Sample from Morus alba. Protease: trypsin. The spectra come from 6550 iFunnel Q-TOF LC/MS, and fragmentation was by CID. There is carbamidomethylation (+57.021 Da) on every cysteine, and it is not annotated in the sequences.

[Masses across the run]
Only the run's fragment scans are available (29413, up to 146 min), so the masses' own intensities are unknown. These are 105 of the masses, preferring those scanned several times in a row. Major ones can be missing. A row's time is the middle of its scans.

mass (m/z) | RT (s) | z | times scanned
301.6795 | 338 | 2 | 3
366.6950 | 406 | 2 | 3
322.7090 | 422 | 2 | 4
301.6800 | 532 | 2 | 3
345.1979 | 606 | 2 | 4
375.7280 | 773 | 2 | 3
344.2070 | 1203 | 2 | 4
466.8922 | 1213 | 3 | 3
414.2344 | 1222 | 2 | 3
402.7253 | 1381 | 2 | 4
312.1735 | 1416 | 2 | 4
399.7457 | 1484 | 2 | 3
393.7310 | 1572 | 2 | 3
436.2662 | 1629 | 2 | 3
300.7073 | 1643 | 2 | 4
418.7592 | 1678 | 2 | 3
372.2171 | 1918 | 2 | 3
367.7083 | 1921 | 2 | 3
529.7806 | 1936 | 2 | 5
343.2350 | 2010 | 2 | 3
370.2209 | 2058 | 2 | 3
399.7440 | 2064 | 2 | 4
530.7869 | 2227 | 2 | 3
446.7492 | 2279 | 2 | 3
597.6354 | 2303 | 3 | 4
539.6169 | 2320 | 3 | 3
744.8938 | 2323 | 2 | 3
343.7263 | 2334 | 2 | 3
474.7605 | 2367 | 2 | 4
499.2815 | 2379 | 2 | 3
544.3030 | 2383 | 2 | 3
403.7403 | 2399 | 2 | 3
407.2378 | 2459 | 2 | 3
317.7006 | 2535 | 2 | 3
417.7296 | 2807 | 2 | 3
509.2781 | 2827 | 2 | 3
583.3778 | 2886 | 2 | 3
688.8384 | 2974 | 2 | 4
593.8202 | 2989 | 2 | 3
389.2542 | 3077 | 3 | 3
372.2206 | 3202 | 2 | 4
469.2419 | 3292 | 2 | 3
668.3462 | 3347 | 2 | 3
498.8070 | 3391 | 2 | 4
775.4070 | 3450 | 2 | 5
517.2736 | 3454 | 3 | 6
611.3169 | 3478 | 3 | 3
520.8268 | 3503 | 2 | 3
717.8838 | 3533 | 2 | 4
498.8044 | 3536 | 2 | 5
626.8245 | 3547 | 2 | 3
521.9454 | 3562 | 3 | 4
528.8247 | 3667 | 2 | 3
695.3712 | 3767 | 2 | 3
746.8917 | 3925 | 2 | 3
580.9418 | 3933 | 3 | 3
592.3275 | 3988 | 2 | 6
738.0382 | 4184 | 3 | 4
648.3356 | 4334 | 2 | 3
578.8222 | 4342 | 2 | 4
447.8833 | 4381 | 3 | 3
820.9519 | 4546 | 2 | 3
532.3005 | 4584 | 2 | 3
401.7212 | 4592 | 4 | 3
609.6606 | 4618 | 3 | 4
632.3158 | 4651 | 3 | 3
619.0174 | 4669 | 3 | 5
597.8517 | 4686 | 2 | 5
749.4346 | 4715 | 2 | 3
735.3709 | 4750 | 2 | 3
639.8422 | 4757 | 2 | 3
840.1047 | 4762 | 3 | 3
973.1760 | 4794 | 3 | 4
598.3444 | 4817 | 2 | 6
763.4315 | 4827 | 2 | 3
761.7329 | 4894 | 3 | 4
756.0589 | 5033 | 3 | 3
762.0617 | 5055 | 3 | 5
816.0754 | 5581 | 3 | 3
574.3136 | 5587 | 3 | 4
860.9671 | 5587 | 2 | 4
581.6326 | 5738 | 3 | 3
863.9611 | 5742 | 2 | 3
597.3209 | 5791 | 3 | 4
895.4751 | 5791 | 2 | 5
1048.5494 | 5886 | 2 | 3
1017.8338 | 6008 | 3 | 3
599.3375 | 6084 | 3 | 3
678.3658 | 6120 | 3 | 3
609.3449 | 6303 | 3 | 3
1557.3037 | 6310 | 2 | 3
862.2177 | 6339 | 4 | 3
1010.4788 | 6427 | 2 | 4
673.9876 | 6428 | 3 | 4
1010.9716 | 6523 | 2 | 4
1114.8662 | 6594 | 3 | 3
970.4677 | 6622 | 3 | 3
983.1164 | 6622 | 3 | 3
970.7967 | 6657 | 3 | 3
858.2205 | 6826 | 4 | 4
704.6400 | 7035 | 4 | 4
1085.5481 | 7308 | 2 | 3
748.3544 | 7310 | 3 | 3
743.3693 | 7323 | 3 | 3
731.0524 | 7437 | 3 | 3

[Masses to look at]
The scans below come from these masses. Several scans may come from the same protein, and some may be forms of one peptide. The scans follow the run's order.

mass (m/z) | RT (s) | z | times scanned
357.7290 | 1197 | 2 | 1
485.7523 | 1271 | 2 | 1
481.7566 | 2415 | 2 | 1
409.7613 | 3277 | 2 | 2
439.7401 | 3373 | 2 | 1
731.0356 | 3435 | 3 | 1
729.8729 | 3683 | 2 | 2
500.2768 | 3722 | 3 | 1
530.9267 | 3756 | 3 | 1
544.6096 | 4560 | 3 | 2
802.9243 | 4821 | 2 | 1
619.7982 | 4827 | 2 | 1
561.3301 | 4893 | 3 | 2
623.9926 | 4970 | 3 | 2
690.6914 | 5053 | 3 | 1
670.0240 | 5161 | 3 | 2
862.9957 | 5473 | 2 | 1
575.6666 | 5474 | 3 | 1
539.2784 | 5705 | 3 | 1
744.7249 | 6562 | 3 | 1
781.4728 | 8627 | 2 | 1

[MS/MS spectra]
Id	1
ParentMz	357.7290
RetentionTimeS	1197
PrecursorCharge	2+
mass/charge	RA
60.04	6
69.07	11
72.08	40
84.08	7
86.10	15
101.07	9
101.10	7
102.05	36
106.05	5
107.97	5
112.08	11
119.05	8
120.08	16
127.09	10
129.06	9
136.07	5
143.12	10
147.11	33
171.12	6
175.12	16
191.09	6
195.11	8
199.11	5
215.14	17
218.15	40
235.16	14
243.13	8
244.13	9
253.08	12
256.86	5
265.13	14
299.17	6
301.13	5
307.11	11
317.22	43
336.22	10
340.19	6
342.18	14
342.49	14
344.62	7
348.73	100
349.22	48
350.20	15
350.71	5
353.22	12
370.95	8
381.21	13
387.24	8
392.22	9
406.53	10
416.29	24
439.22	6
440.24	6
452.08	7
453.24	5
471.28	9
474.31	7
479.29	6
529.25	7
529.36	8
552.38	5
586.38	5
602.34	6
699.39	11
Fragment annotation: [(72.08, "immonium V"), (86.10, "immonium L/I"), (101.07, "a1"), (101.10, "immonium K"), (147.11, "y1"), (218.15, "y2"), (299.17, "b3"), (317.22, "y3"), (479.29, "b5-H2O"), (529.36, "y5"), (586.38, "y6")]
Peptide: QGIVVAK (confidence 0.85)
Protein: Mitochondrial import inner membrane translocase subunit TIM22 (L484_001864, W9SDB0, Morus notabilis)

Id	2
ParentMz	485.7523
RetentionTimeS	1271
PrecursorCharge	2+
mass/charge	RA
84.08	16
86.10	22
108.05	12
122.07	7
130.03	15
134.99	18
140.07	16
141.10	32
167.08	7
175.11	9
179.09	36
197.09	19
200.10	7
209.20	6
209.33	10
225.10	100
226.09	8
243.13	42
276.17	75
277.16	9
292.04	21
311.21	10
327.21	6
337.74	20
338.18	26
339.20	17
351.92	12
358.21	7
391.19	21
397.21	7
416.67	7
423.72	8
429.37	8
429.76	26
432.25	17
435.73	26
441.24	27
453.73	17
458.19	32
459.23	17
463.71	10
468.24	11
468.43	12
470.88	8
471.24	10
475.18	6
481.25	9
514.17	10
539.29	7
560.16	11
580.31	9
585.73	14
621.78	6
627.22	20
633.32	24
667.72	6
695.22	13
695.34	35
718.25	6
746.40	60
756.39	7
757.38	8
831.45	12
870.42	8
Fragment annotation: [(86.10, "immonium L/I"), (225.10, "b2"), (276.17, "y2"), (338.18, "b3"), (391.19, "y3"), (471.24, "int. LEID"), (580.31, "b5"), (633.32, "y5"), (695.34, "b6"), (746.40, "y6")]
Peptide: SHLEIDTR (confidence 0.90)
Protein: Ureidoglycolate hydrolase (L484_016363, W9QEA9, Morus notabilis)

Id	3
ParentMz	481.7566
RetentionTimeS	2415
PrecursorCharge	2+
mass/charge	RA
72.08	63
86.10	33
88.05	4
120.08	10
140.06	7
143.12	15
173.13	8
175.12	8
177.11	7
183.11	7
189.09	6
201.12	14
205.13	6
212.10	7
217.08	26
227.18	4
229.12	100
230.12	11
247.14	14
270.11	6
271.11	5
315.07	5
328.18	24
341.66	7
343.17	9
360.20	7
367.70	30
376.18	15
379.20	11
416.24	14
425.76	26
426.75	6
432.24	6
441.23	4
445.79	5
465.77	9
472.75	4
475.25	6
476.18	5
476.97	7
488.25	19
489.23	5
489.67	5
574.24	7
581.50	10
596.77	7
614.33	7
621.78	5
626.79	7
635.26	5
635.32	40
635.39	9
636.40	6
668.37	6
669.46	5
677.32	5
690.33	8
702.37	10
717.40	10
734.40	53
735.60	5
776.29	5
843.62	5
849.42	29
Fragment annotation: [(72.08, "immonium V"), (86.10, "immonium L/I"), (120.08, "immonium F"), (229.12, "b2"), (328.18, "b3"), (343.17, "y3-NH3"), (360.20, "y3"), (367.70, "y6^2+"), (472.75, "prec-H2O^2+"), (475.25, "b4"), (488.25, "y4"), (635.32, "y5"), (734.40, "y6"), (849.42, "y7")]
Peptide: IDVFQNAR (confidence 0.99)
Protein: Heat shock 70 kDa protein 15 (L484_026175, W9R6E1, Morus notabilis)

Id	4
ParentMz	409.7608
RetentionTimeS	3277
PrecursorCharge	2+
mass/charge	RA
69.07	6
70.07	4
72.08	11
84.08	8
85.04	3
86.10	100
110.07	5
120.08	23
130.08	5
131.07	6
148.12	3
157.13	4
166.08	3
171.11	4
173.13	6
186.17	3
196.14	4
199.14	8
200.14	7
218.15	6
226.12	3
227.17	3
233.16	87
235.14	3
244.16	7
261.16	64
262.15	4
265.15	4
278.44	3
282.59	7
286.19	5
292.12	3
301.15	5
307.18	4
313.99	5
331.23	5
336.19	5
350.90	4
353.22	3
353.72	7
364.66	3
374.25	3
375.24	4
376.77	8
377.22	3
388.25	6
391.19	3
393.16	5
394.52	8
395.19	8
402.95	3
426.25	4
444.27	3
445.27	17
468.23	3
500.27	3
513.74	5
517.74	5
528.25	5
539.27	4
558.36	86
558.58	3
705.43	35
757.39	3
Fragment annotation: [(84.08, "immonium K-NH3"), (86.10, "immonium L/I"), (120.08, "immonium F"), (130.08, "y1-NH3"), (200.14, "y2-H2O"), (218.15, "y2"), (233.16, "a2"), (261.16, "b2"), (331.23, "y3"), (353.22, "y7^2+"), (374.25, "b3"), (388.25, "y4"), (445.27, "y5"), (558.36, "y6"), (705.43, "y7")]
Peptide: IFIGGLAK (confidence 0.99)
Protein: Heterogeneous nuclear ribonucleoprotein 27C (L484_014869, W9S209, Morus notabilis)

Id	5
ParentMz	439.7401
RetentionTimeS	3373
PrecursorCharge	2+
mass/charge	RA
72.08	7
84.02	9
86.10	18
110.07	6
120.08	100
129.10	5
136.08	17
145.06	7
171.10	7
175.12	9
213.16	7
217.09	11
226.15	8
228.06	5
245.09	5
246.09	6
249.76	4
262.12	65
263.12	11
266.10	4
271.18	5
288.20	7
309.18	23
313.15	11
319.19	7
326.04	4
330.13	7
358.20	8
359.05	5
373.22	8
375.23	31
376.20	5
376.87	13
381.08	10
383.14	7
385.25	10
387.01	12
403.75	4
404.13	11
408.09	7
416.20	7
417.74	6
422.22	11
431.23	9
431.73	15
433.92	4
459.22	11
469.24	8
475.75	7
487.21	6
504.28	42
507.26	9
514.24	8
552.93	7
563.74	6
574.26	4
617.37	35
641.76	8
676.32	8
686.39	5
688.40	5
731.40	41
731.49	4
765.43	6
Fragment annotation: [(86.10, "immonium L/I"), (120.08, "immonium F"), (175.12, "y1"), (245.09, "b2-NH3"), (262.12, "b2"), (288.20, "y2"), (309.18, "y5^2+"), (358.20, "y3-NH3"), (375.23, "y3"), (431.23, "prec-NH3^2+"), (487.21, "b4-NH3"), (504.28, "y4"), (617.37, "y5"), (731.40, "y6")]
Peptide: FNLESLR (confidence 0.99)
Protein: DNA-damage-repair/toleration protein (L484_012628, W9SHL7, Morus notabilis)

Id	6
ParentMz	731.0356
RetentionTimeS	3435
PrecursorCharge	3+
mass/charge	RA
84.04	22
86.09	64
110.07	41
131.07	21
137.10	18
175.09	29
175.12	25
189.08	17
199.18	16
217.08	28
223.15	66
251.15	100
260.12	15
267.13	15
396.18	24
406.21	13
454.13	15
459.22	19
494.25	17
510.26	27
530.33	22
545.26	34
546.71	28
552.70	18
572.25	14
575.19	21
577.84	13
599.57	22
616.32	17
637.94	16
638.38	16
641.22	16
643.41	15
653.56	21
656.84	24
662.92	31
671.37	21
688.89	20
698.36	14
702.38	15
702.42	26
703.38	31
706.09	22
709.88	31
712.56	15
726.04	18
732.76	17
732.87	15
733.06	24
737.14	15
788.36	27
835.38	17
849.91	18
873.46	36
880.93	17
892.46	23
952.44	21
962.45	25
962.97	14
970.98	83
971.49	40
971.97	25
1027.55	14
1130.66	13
Fragment annotation: [(86.09, "immonium L/I"), (110.07, "immonium H"), (175.12, "y1"), (223.15, "a2"), (251.15, "b2"), (260.12, "int. SAT"), (510.26, "b5"), (530.33, "y4"), (545.26, "b10^2+"), (616.32, "y10^2+"), (643.41, "y5"), (702.38, "y12^2+"), (788.36, "b7"), (873.46, "y7"), (952.44, "b17^2+"), (962.45, "y17-NH3^2+"), (970.98, "y17^2+")]
Peptide: HLSATYDTAETKDDIELLR (confidence 0.99)
Protein: Probable bifunctional methylthioribulose-1-phosphate dehydratase/enolase-phosphatase E1 (L484_011320, W9R946, Morus notabilis)

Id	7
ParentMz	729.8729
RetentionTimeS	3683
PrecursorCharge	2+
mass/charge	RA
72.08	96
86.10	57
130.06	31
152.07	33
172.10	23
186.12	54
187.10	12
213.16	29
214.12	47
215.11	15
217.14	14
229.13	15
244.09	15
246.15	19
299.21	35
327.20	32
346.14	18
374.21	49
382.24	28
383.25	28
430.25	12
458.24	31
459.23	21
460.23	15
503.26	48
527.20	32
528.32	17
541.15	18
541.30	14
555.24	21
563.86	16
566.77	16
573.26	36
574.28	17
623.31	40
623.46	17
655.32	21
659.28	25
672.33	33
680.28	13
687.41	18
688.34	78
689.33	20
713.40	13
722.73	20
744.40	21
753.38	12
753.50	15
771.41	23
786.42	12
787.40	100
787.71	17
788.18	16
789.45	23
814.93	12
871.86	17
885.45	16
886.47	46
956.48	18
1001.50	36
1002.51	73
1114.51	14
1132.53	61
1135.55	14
Fragment annotation: [(72.08, "immonium V"), (86.10, "immonium L/I"), (186.12, "a3"), (213.16, "int. VI"), (214.12, "b3"), (229.13, "y2-NH3"), (246.15, "y2"), (299.21, "a4"), (327.20, "b4"), (374.21, "y3"), (430.25, "a5"), (458.24, "b5"), (503.26, "y4"), (566.77, "y10^2+"), (573.26, "b6"), (623.31, "y11^2+"), (672.33, "b7"), (688.34, "y6"), (771.41, "b8"), (787.40, "y7"), (885.45, "b9"), (886.47, "y8"), (956.48, "b10"), (1001.50, "y9"), (1114.51, "y10-H2O"), (1132.53, "y10")]
Peptide: GGVIMDVVNAEQAR (confidence 0.99)
Protein: pyridoxal 5'-phosphate synthase (glutamine hydrolyzing) (L484_022003, W9RXB1, Morus notabilis)

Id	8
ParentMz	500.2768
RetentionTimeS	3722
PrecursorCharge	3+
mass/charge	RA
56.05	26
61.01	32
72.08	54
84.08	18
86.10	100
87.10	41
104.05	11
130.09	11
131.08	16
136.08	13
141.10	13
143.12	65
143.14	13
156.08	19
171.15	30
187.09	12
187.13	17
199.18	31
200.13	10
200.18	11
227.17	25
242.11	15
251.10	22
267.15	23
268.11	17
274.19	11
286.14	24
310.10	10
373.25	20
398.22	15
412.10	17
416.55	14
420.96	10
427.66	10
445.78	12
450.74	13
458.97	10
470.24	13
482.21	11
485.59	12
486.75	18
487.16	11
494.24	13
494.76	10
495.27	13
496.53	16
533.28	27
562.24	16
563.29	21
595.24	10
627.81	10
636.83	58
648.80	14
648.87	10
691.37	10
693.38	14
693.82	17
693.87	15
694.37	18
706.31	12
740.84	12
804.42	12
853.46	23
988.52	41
Fragment annotation: [(72.08, "immonium V"), (86.10, "immonium L/I"), (187.13, "y3^2+"), (199.18, "a2"), (200.18, "a2 isotope"), (227.17, "b2"), (267.15, "y4^2+"), (274.19, "y2"), (286.14, "int. PST"), (373.25, "y3"), (494.76, "y9^2+"), (495.27, "int. IFHP"), (533.28, "y4"), (563.29, "y10^2+"), (627.81, "y11-H2O^2+"), (636.83, "y11^2+"), (693.38, "y12^2+"), (804.42, "y7"), (853.46, "b8"), (988.52, "y9")]
Peptide: IIFHPSTGLCVVR (confidence 0.99)
Protein: Glycoside hydrolase family 5 domain-containing protein (L484_027655, W9RKI9, Morus notabilis)

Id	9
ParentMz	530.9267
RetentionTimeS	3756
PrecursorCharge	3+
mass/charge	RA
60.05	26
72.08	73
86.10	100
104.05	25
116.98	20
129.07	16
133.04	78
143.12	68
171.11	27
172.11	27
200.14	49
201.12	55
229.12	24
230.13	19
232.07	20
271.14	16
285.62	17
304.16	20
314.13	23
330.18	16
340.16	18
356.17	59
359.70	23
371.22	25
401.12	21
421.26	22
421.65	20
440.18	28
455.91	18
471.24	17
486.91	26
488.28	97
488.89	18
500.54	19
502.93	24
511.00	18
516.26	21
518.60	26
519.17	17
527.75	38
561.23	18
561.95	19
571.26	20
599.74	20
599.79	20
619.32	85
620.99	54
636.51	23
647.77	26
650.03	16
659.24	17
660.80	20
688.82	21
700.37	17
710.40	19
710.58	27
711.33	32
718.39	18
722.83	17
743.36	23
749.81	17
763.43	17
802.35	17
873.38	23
Fragment annotation: [(72.08, "immonium V"), (86.10, "immonium L/I"), (104.05, "immonium M"), (133.04, "immonium C(cam)"), (143.12, "a2"), (171.11, "b2"), (304.16, "y2"), (359.70, "y6^2+"), (488.28, "y4"), (571.26, "b6"), (619.32, "y5"), (700.37, "y6-H2O"), (718.39, "y6"), (802.35, "b8"), (873.38, "b9")]
Peptide: VAE[Methyl]EAGACAVMALER (confidence 0.45); alternatively VAEE[Methyl]AGACAVMALER (confidence 0.40)
Protein: pyridoxal 5'-phosphate synthase (glutamine hydrolyzing) (L484_022003, W9RXB1, Morus notabilis)

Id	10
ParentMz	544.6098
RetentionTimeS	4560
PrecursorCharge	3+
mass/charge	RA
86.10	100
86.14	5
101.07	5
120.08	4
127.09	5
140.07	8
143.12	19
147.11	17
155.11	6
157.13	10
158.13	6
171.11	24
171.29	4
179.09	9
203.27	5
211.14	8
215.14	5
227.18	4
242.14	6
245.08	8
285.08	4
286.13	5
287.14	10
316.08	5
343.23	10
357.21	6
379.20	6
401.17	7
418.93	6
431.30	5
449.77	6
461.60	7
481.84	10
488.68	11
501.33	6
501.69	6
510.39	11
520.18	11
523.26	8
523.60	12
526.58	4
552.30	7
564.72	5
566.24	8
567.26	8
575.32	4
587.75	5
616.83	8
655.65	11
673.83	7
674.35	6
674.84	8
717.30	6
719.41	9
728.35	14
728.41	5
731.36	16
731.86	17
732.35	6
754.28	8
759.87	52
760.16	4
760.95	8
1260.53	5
Fragment annotation: [(86.10, "immonium L/I"), (120.08, "immonium F"), (143.12, "a2"), (147.11, "y1"), (171.11, "b2"), (286.13, "b3"), (401.17, "b4"), (449.77, "y8^2+"), (501.33, "y5"), (566.24, "b10^2+"), (673.83, "y12^2+"), (731.36, "y13^2+"), (731.86, "y13^2+ isotope"), (759.87, "y14^2+")]
Peptide: LGDDEFGHM[Oxidation]LAGILK (confidence 0.98)
Protein: fructokinase (L484_003616, W9RP12, Morus notabilis)

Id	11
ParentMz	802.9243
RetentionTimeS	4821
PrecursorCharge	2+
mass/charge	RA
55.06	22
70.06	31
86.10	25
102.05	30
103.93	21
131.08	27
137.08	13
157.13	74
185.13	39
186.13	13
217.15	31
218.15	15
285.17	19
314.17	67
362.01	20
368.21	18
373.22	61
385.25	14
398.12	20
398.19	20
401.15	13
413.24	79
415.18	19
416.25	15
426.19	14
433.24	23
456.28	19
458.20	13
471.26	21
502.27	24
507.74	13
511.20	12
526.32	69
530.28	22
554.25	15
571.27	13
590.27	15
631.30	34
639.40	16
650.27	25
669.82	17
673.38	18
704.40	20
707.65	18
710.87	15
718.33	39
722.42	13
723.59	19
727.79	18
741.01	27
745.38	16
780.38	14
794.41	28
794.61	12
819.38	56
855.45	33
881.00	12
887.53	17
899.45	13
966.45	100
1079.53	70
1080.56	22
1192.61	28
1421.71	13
Fragment annotation: [(70.06, "immonium P"), (86.10, "immonium L/I"), (102.05, "immonium E"), (157.13, "a2"), (185.13, "b2"), (314.17, "b3"), (373.22, "y3"), (385.25, "a4"), (413.24, "b4"), (502.27, "y4"), (526.32, "b5"), (631.30, "y5"), (639.40, "b6"), (710.87, "y12^2+"), (718.33, "y6"), (794.41, "prec-NH3^2+"), (819.38, "y7"), (887.53, "b8"), (966.45, "y8"), (1079.53, "y9"), (1192.61, "y10")]
Peptide: AIEVILFTSEEPTR (confidence 0.90)
Protein: Ureidoglycolate hydrolase (L484_016363, W9QEA9, Morus notabilis)

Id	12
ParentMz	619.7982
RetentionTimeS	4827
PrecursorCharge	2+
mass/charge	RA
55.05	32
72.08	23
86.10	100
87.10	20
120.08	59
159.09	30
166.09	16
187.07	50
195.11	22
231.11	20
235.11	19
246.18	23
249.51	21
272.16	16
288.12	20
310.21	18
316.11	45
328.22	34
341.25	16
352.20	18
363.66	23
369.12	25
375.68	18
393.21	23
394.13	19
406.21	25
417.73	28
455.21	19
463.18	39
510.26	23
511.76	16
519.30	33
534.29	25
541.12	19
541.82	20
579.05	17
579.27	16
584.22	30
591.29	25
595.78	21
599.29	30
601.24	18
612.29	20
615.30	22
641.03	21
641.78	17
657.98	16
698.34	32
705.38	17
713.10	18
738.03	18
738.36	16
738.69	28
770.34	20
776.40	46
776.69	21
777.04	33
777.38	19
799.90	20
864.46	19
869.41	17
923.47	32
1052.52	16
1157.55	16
Fragment annotation: [(72.08, "immonium V"), (86.10, "immonium L/I"), (87.10, "immonium L/I isotope"), (120.08, "immonium F"), (187.07, "b2"), (246.18, "y2"), (288.12, "a3"), (316.11, "b3"), (406.21, "y3"), (463.18, "b4"), (519.30, "y4"), (705.38, "y5"), (776.40, "y6"), (923.47, "y7"), (1052.52, "y8")]
Peptide: DAEFAWLCVK (confidence 0.99)
Protein: Bifunctional purine biosynthesis protein PurH (L484_015524, W9RJE8, Morus notabilis)

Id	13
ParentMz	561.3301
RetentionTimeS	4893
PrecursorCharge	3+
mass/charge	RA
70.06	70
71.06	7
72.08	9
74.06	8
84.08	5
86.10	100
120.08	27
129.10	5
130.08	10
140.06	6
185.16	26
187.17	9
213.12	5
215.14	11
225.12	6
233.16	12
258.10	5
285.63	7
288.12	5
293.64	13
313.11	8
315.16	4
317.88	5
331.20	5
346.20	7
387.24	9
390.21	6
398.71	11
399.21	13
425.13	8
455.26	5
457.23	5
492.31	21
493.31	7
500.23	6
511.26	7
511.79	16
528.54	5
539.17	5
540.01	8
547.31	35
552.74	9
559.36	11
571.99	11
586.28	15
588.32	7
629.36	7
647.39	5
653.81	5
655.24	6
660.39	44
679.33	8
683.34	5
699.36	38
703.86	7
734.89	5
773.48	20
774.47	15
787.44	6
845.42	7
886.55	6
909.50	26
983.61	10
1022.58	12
Fragment annotation: [(70.06, "immonium P"), (74.06, "y1^2+"), (84.08, "immonium K-NH3"), (86.10, "immonium L/I"), (288.12, "int. SAE"), (293.64, "b5^2+"), (387.24, "y7^2+"), (398.71, "b7^2+"), (455.26, "b8^2+"), (457.23, "b4"), (492.31, "y9^2+"), (511.79, "b9^2+"), (547.31, "y5"), (586.28, "b5"), (660.39, "y6"), (699.36, "b6"), (773.48, "y7"), (886.55, "y8"), (909.50, "b8"), (983.61, "y9"), (1022.58, "b9")]
Peptide: KAEQELPLILSAELK (confidence 0.99)
Protein: VOC domain-containing protein (L484_015849, W9RDZ4, Morus notabilis)

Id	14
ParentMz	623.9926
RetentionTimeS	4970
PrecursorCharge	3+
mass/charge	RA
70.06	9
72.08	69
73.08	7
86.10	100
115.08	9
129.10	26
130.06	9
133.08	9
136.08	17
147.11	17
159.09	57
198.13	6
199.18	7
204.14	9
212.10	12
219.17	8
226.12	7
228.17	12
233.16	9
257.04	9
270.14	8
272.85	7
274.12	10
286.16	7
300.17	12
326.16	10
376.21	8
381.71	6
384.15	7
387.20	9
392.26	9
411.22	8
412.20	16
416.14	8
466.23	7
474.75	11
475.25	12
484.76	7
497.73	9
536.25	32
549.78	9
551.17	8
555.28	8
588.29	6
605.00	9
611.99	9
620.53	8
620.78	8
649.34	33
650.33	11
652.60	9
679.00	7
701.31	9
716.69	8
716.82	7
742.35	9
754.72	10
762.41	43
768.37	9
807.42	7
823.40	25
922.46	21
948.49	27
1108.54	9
Fragment annotation: [(70.06, "immonium P"), (72.08, "immonium V"), (73.08, "immonium V isotope"), (86.10, "immonium L/I"), (129.10, "y1-H2O"), (136.08, "immonium Y"), (147.11, "y1"), (159.09, "immonium W"), (228.17, "b2"), (274.12, "int. IC"), (286.16, "int. VW"), (376.21, "y4"), (381.71, "y7^2+"), (384.15, "int. YGY"), (412.20, "b7^2+"), (466.23, "y8-NH3^2+"), (474.75, "y8^2+"), (475.25, "y8^2+ isotope"), (536.25, "y5"), (649.34, "y6"), (762.41, "y7"), (823.40, "b7"), (922.46, "b8"), (948.49, "y8"), (1108.54, "b9")]
Peptide: VKDPYGYVWLICSAAK (confidence 0.99)
Protein: VOC domain-containing protein (L484_015849, W9RDZ4, Morus notabilis)

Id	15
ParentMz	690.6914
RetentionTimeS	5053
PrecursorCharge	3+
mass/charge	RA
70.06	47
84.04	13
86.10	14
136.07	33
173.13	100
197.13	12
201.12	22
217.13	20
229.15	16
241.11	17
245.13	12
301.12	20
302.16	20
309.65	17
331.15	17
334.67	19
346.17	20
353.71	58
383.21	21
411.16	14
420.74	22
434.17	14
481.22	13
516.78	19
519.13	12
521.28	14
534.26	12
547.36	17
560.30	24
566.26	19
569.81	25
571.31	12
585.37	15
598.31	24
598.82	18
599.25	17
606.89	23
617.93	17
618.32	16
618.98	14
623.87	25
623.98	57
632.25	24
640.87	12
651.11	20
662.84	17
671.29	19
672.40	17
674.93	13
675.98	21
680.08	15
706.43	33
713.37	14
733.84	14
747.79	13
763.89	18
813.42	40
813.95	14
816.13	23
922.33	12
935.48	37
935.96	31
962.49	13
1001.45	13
Fragment annotation: [(70.06, "immonium P"), (86.10, "immonium L/I"), (136.07, "immonium Y"), (173.13, "a2"), (201.12, "b2"), (346.17, "int. PFT"), (383.21, "y3"), (521.28, "y9^2+"), (569.81, "y10^2+"), (598.31, "y11^2+"), (662.84, "y12^2+"), (706.43, "y6"), (713.37, "y13^2+"), (813.42, "y15^2+"), (935.48, "y17^2+")]
Peptide: SLPFTVTEGPDGYPLIHAR (confidence 0.99)
Protein: Heat shock 70 kDa protein 15 (L484_026175, W9R6E1, Morus notabilis)

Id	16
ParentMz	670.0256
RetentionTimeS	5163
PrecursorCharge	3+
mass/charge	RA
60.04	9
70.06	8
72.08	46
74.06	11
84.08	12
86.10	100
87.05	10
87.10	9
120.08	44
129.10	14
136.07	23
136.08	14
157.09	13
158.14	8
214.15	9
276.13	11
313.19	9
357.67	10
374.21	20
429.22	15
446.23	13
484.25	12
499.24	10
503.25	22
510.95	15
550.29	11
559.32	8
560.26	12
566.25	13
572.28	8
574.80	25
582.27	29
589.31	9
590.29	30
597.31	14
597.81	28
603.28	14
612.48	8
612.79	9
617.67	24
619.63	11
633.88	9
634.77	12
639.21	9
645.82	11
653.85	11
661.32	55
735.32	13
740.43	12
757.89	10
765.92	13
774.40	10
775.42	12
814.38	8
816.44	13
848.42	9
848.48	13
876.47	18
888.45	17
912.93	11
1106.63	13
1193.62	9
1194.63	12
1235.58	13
Fragment annotation: nothing assigned
Peptide: unknown

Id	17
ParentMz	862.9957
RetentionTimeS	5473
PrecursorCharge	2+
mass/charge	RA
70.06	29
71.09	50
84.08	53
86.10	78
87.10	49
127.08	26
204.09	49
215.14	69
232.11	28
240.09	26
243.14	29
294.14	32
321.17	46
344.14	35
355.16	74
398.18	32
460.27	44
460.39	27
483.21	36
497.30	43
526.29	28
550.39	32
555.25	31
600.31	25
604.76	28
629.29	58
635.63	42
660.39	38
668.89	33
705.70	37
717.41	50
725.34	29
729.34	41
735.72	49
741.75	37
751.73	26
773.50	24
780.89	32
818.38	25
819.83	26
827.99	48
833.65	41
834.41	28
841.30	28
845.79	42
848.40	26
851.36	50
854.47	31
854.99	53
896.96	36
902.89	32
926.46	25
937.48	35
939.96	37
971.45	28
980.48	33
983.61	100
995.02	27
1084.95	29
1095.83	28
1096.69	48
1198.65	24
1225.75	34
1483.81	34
Fragment annotation: [(70.06, "immonium P"), (86.10, "immonium L/I"), (243.14, "b2"), (355.16, "b3-NH3"), (460.27, "y4"), (483.21, "b4-NH3"), (629.29, "b5"), (660.39, "y6"), (668.89, "y12-NH3^2+"), (725.34, "b6-NH3"), (854.47, "prec-NH3^2+"), (983.61, "y9"), (1096.69, "y10"), (1225.75, "y11")]
Peptide: K[Carbamyl]AEQELPLILSAELK (confidence 0.40)
Protein: VOC domain-containing protein (L484_015849, W9RDZ4, Morus notabilis), if the peptide is right

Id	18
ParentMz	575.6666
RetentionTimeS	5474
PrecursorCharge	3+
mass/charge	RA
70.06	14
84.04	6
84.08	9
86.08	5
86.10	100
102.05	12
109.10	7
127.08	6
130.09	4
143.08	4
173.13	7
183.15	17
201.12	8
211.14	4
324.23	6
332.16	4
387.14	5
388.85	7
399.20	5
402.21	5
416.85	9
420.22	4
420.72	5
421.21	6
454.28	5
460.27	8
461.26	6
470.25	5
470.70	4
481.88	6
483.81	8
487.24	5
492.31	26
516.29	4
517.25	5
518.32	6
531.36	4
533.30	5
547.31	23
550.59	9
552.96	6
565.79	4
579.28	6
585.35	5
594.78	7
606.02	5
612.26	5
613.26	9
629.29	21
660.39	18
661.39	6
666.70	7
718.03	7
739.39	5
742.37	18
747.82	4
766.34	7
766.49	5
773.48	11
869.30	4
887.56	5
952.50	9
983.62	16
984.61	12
Relative to scan 13, this peptide measures about 43.01 Da heavier. The peaks in common include that scan's y5, y6, y7, y9 and y9^2+. Moved by the same mass, divided by the ion's charge: scan 13's b5 to 629.29, b6 to 742.37, b7^2+ to 420.22, b8 to 952.50, b9^2+ to 533.30.
Fragment annotation: [(70.06, "immonium P"), (86.10, "immonium L/I"), (130.09, "y1-NH3"), (183.15, "int. LP-CO"), (201.12, "int. LS"), (211.14, "int. LP"), (324.23, "int. LPL"), (420.22, "b7^2+"), (460.27, "y4"), (492.31, "y9^2+"), (533.30, "b9^2+"), (547.31, "y5"), (612.26, "b5-NH3"), (629.29, "b5"), (660.39, "y6"), (742.37, "b6"), (773.48, "y7"), (952.50, "b8"), (983.62, "y9")]
Peptide: K[Carbamyl]AEQELPLILSAELK (confidence 0.70); alternatively [Carbamyl]-KAEQELPLILSAELK (confidence 0.15)
Protein: VOC domain-containing protein (L484_015849, W9RDZ4, Morus notabilis)

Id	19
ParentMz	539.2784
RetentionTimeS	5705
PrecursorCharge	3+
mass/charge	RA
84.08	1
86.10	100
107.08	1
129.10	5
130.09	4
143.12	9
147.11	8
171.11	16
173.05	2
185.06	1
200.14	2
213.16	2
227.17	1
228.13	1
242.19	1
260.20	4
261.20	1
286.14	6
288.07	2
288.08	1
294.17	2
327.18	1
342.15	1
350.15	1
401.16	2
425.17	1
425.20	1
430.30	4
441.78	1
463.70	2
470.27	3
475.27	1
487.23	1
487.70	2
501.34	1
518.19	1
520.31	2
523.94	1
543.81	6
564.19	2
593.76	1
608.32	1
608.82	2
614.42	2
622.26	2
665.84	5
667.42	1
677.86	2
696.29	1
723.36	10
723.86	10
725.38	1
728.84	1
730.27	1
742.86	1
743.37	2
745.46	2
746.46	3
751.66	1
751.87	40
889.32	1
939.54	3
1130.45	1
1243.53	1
Against scan 10, this peptide measures about 15.99 Da lighter. Recurring here: that scan's b2, b3, b4, y1 and y5. Shifted by that mass, divided by the ion's charge: scan 10's y12^2+ to 665.84, y13^2+ to 723.36, y14^2+ to 751.87.
Fragment annotation: [(86.10, "immonium L/I"), (130.09, "y1-NH3"), (143.12, "a2"), (147.11, "y1"), (171.11, "b2"), (173.05, "int. GD"), (242.19, "y2-H2O"), (260.20, "y2"), (286.14, "b3"), (288.08, "int. GDD"), (401.16, "b4"), (430.30, "y4"), (470.27, "y9^2+"), (501.34, "y5"), (543.81, "y10^2+"), (593.76, "b11^2+"), (614.42, "y6"), (665.84, "y12^2+"), (723.36, "y13^2+"), (723.86, "y13^2+ isotope"), (742.86, "y14-H2O^2+"), (745.46, "y7"), (751.87, "y14^2+"), (939.54, "y9"), (1243.53, "b12")]
Peptide: LGDDEFGHMLAGILK (confidence 0.99)
Protein: fructokinase (L484_003616, W9RP12, Morus notabilis)

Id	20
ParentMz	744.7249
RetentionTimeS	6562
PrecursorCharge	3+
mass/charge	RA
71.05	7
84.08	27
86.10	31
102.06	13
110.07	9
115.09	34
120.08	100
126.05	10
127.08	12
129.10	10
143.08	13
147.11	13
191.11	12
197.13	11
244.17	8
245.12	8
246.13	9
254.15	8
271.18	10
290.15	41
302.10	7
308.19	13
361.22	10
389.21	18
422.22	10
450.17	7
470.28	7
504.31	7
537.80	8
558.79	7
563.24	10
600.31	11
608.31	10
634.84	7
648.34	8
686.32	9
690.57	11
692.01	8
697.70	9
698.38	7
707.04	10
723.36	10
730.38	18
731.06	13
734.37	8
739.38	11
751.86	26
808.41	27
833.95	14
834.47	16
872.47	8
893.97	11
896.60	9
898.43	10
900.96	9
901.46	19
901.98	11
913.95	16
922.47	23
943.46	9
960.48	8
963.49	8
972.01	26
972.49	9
Fragment annotation: [(84.08, "immonium K-NH3"), (86.10, "immonium L/I"), (102.06, "immonium E"), (110.07, "immonium H"), (115.09, "a2"), (120.08, "immonium F"), (129.10, "y1-H2O"), (143.08, "b2"), (147.11, "y1"), (290.15, "b3"), (361.22, "a4"), (389.21, "b4"), (470.28, "y9^2+"), (600.31, "b6-NH3"), (723.36, "y13^2+"), (751.86, "y14^2+"), (808.41, "y15^2+"), (893.97, "y16^2+"), (913.95, "y17-NH3^2+"), (922.47, "y17^2+"), (963.49, "y18-NH3^2+"), (972.01, "y18^2+")]
Peptide: AAFVGK[Carbamyl]LGDDEFGHMLAGILK (confidence 0.40)
Protein: fructokinase (L484_003616, W9RP12, Morus notabilis), if the peptide is right

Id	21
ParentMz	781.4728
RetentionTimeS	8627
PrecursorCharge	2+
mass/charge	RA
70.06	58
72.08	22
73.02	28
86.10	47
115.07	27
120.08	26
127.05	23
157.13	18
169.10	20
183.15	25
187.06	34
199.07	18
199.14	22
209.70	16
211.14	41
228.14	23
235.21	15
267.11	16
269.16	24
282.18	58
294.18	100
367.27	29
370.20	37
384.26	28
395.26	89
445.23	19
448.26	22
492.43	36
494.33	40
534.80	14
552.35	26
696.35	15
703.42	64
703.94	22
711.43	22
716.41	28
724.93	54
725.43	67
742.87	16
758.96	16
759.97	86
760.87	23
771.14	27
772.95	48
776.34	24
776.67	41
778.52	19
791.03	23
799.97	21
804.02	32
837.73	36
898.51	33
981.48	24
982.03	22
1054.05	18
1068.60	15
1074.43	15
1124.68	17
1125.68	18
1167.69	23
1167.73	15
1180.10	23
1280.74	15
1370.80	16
Fragment annotation: [(70.06, "immonium P"), (72.08, "immonium V"), (86.10, "immonium L/I"), (120.08, "immonium F"), (183.15, "a2"), (211.14, "b2"), (282.18, "b3"), (294.18, "y2"), (367.27, "a4"), (384.26, "int. IVK[Carbamyl]"), (395.26, "b4"), (494.33, "b5"), (534.80, "y8^2+"), (552.35, "b10-H2O^2+"), (716.41, "y12-NH3^2+"), (724.93, "y12^2+"), (725.43, "y12^2+ isotope"), (772.95, "prec-NH3^2+"), (778.52, "b7"), (1068.60, "y8"), (1167.69, "y9"), (1280.74, "y10")]
Peptide: IPAIVK[Carbamyl]ILTEFFK (confidence 0.70); alternatively IPAIVKILTEFFK[Carbamyl] (confidence 0.15)
Protein: Heat shock 70 kDa protein 15 (L484_026175, W9R6E1, Morus notabilis)

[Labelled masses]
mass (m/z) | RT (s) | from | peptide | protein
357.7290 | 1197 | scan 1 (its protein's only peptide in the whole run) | QGIVVAK | Mitochondrial import inner membrane translocase subunit TIM22 (W9SDB0) (rests on one peptide)
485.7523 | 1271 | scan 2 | SHLEIDTR | Ureidoglycolate hydrolase (W9QEA9)
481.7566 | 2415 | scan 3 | IDVFQNAR | Heat shock 70 kDa protein 15 (W9R6E1)
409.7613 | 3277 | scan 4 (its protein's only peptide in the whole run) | IFIGGLAK | Heterogeneous nuclear ribonucleoprotein 27C (W9S209) (rests on one peptide)
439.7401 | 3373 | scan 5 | FNLESLR | DNA-damage-repair/toleration protein (W9SHL7)
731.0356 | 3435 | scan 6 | HLSATYDTAETKDDIELLR | Probable bifunctional methylthioribulose-1-phosphate dehydratase/enolase-phosphatase E1 (W9R946)
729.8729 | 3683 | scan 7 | GGVIMDVVNAEQAR | pyridoxal 5'-phosphate synthase (glutamine hydrolyzing) (W9RXB1)
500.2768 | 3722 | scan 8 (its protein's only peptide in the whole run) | IIFHPSTGLCVVR | Glycoside hydrolase family 5 domain-containing protein (W9RKI9) (rests on one peptide)
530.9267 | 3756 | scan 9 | VAE[Methyl]EAGACAVMALER (site uncertain) | pyridoxal 5'-phosphate synthase (glutamine hydrolyzing) (W9RXB1)
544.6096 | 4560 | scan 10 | LGDDEFGHM[Oxidation]LAGILK | fructokinase (W9RP12)
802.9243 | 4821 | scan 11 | AIEVILFTSEEPTR | Ureidoglycolate hydrolase (W9QEA9)
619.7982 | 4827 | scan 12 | DAEFAWLCVK | Bifunctional purine biosynthesis protein PurH (W9RJE8)
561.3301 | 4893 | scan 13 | KAEQELPLILSAELK | VOC domain-containing protein (W9RDZ4)
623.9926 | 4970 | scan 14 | VKDPYGYVWLICSAAK | VOC domain-containing protein (W9RDZ4)
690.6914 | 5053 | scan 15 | SLPFTVTEGPDGYPLIHAR | Heat shock 70 kDa protein 15 (W9R6E1)
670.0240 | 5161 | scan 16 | unknown | -
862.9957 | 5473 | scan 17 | K[Carbamyl]AEQELPLILSAELK (only a guess) | VOC domain-containing protein (W9RDZ4), if the peptide is right
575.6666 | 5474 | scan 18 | K[Carbamyl]AEQELPLILSAELK (site uncertain) | VOC domain-containing protein (W9RDZ4)
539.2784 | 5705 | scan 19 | LGDDEFGHMLAGILK | fructokinase (W9RP12)
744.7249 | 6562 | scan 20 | AAFVGK[Carbamyl]LGDDEFGHMLAGILK (only a guess) | fructokinase (W9RP12), if the peptide is right
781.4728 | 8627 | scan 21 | IPAIVK[Carbamyl]ILTEFFK (site uncertain) | Heat shock 70 kDa protein 15 (W9R6E1)

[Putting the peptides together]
- Scans 2 and 11: 2 peptides of Ureidoglycolate hydrolase (L484_016363, W9QEA9, Morus notabilis). These scans cover residues 171-184 and 341-348 of its 471 residues.
- Scans 3, 15 and 21: 3 peptides of Heat shock 70 kDa protein 15 (L484_026175, W9R6E1, Morus notabilis). These scans cover residues 86-104, 252-259 and 344-356 of its 860 residues.
- Scans 7 and 9: 2 peptides of pyridoxal 5'-phosphate synthase (glutamine hydrolyzing) (L484_022003, W9RXB1, Morus notabilis). These scans cover residues 36-64 of its 310 residues.
- Scans 13, 14 and 18: 2 peptides of VOC domain-containing protein (L484_015849, W9RDZ4, Morus notabilis). These scans cover residues 59-73 and 142-157 of its 164 residues. Scan 17 may belong here too.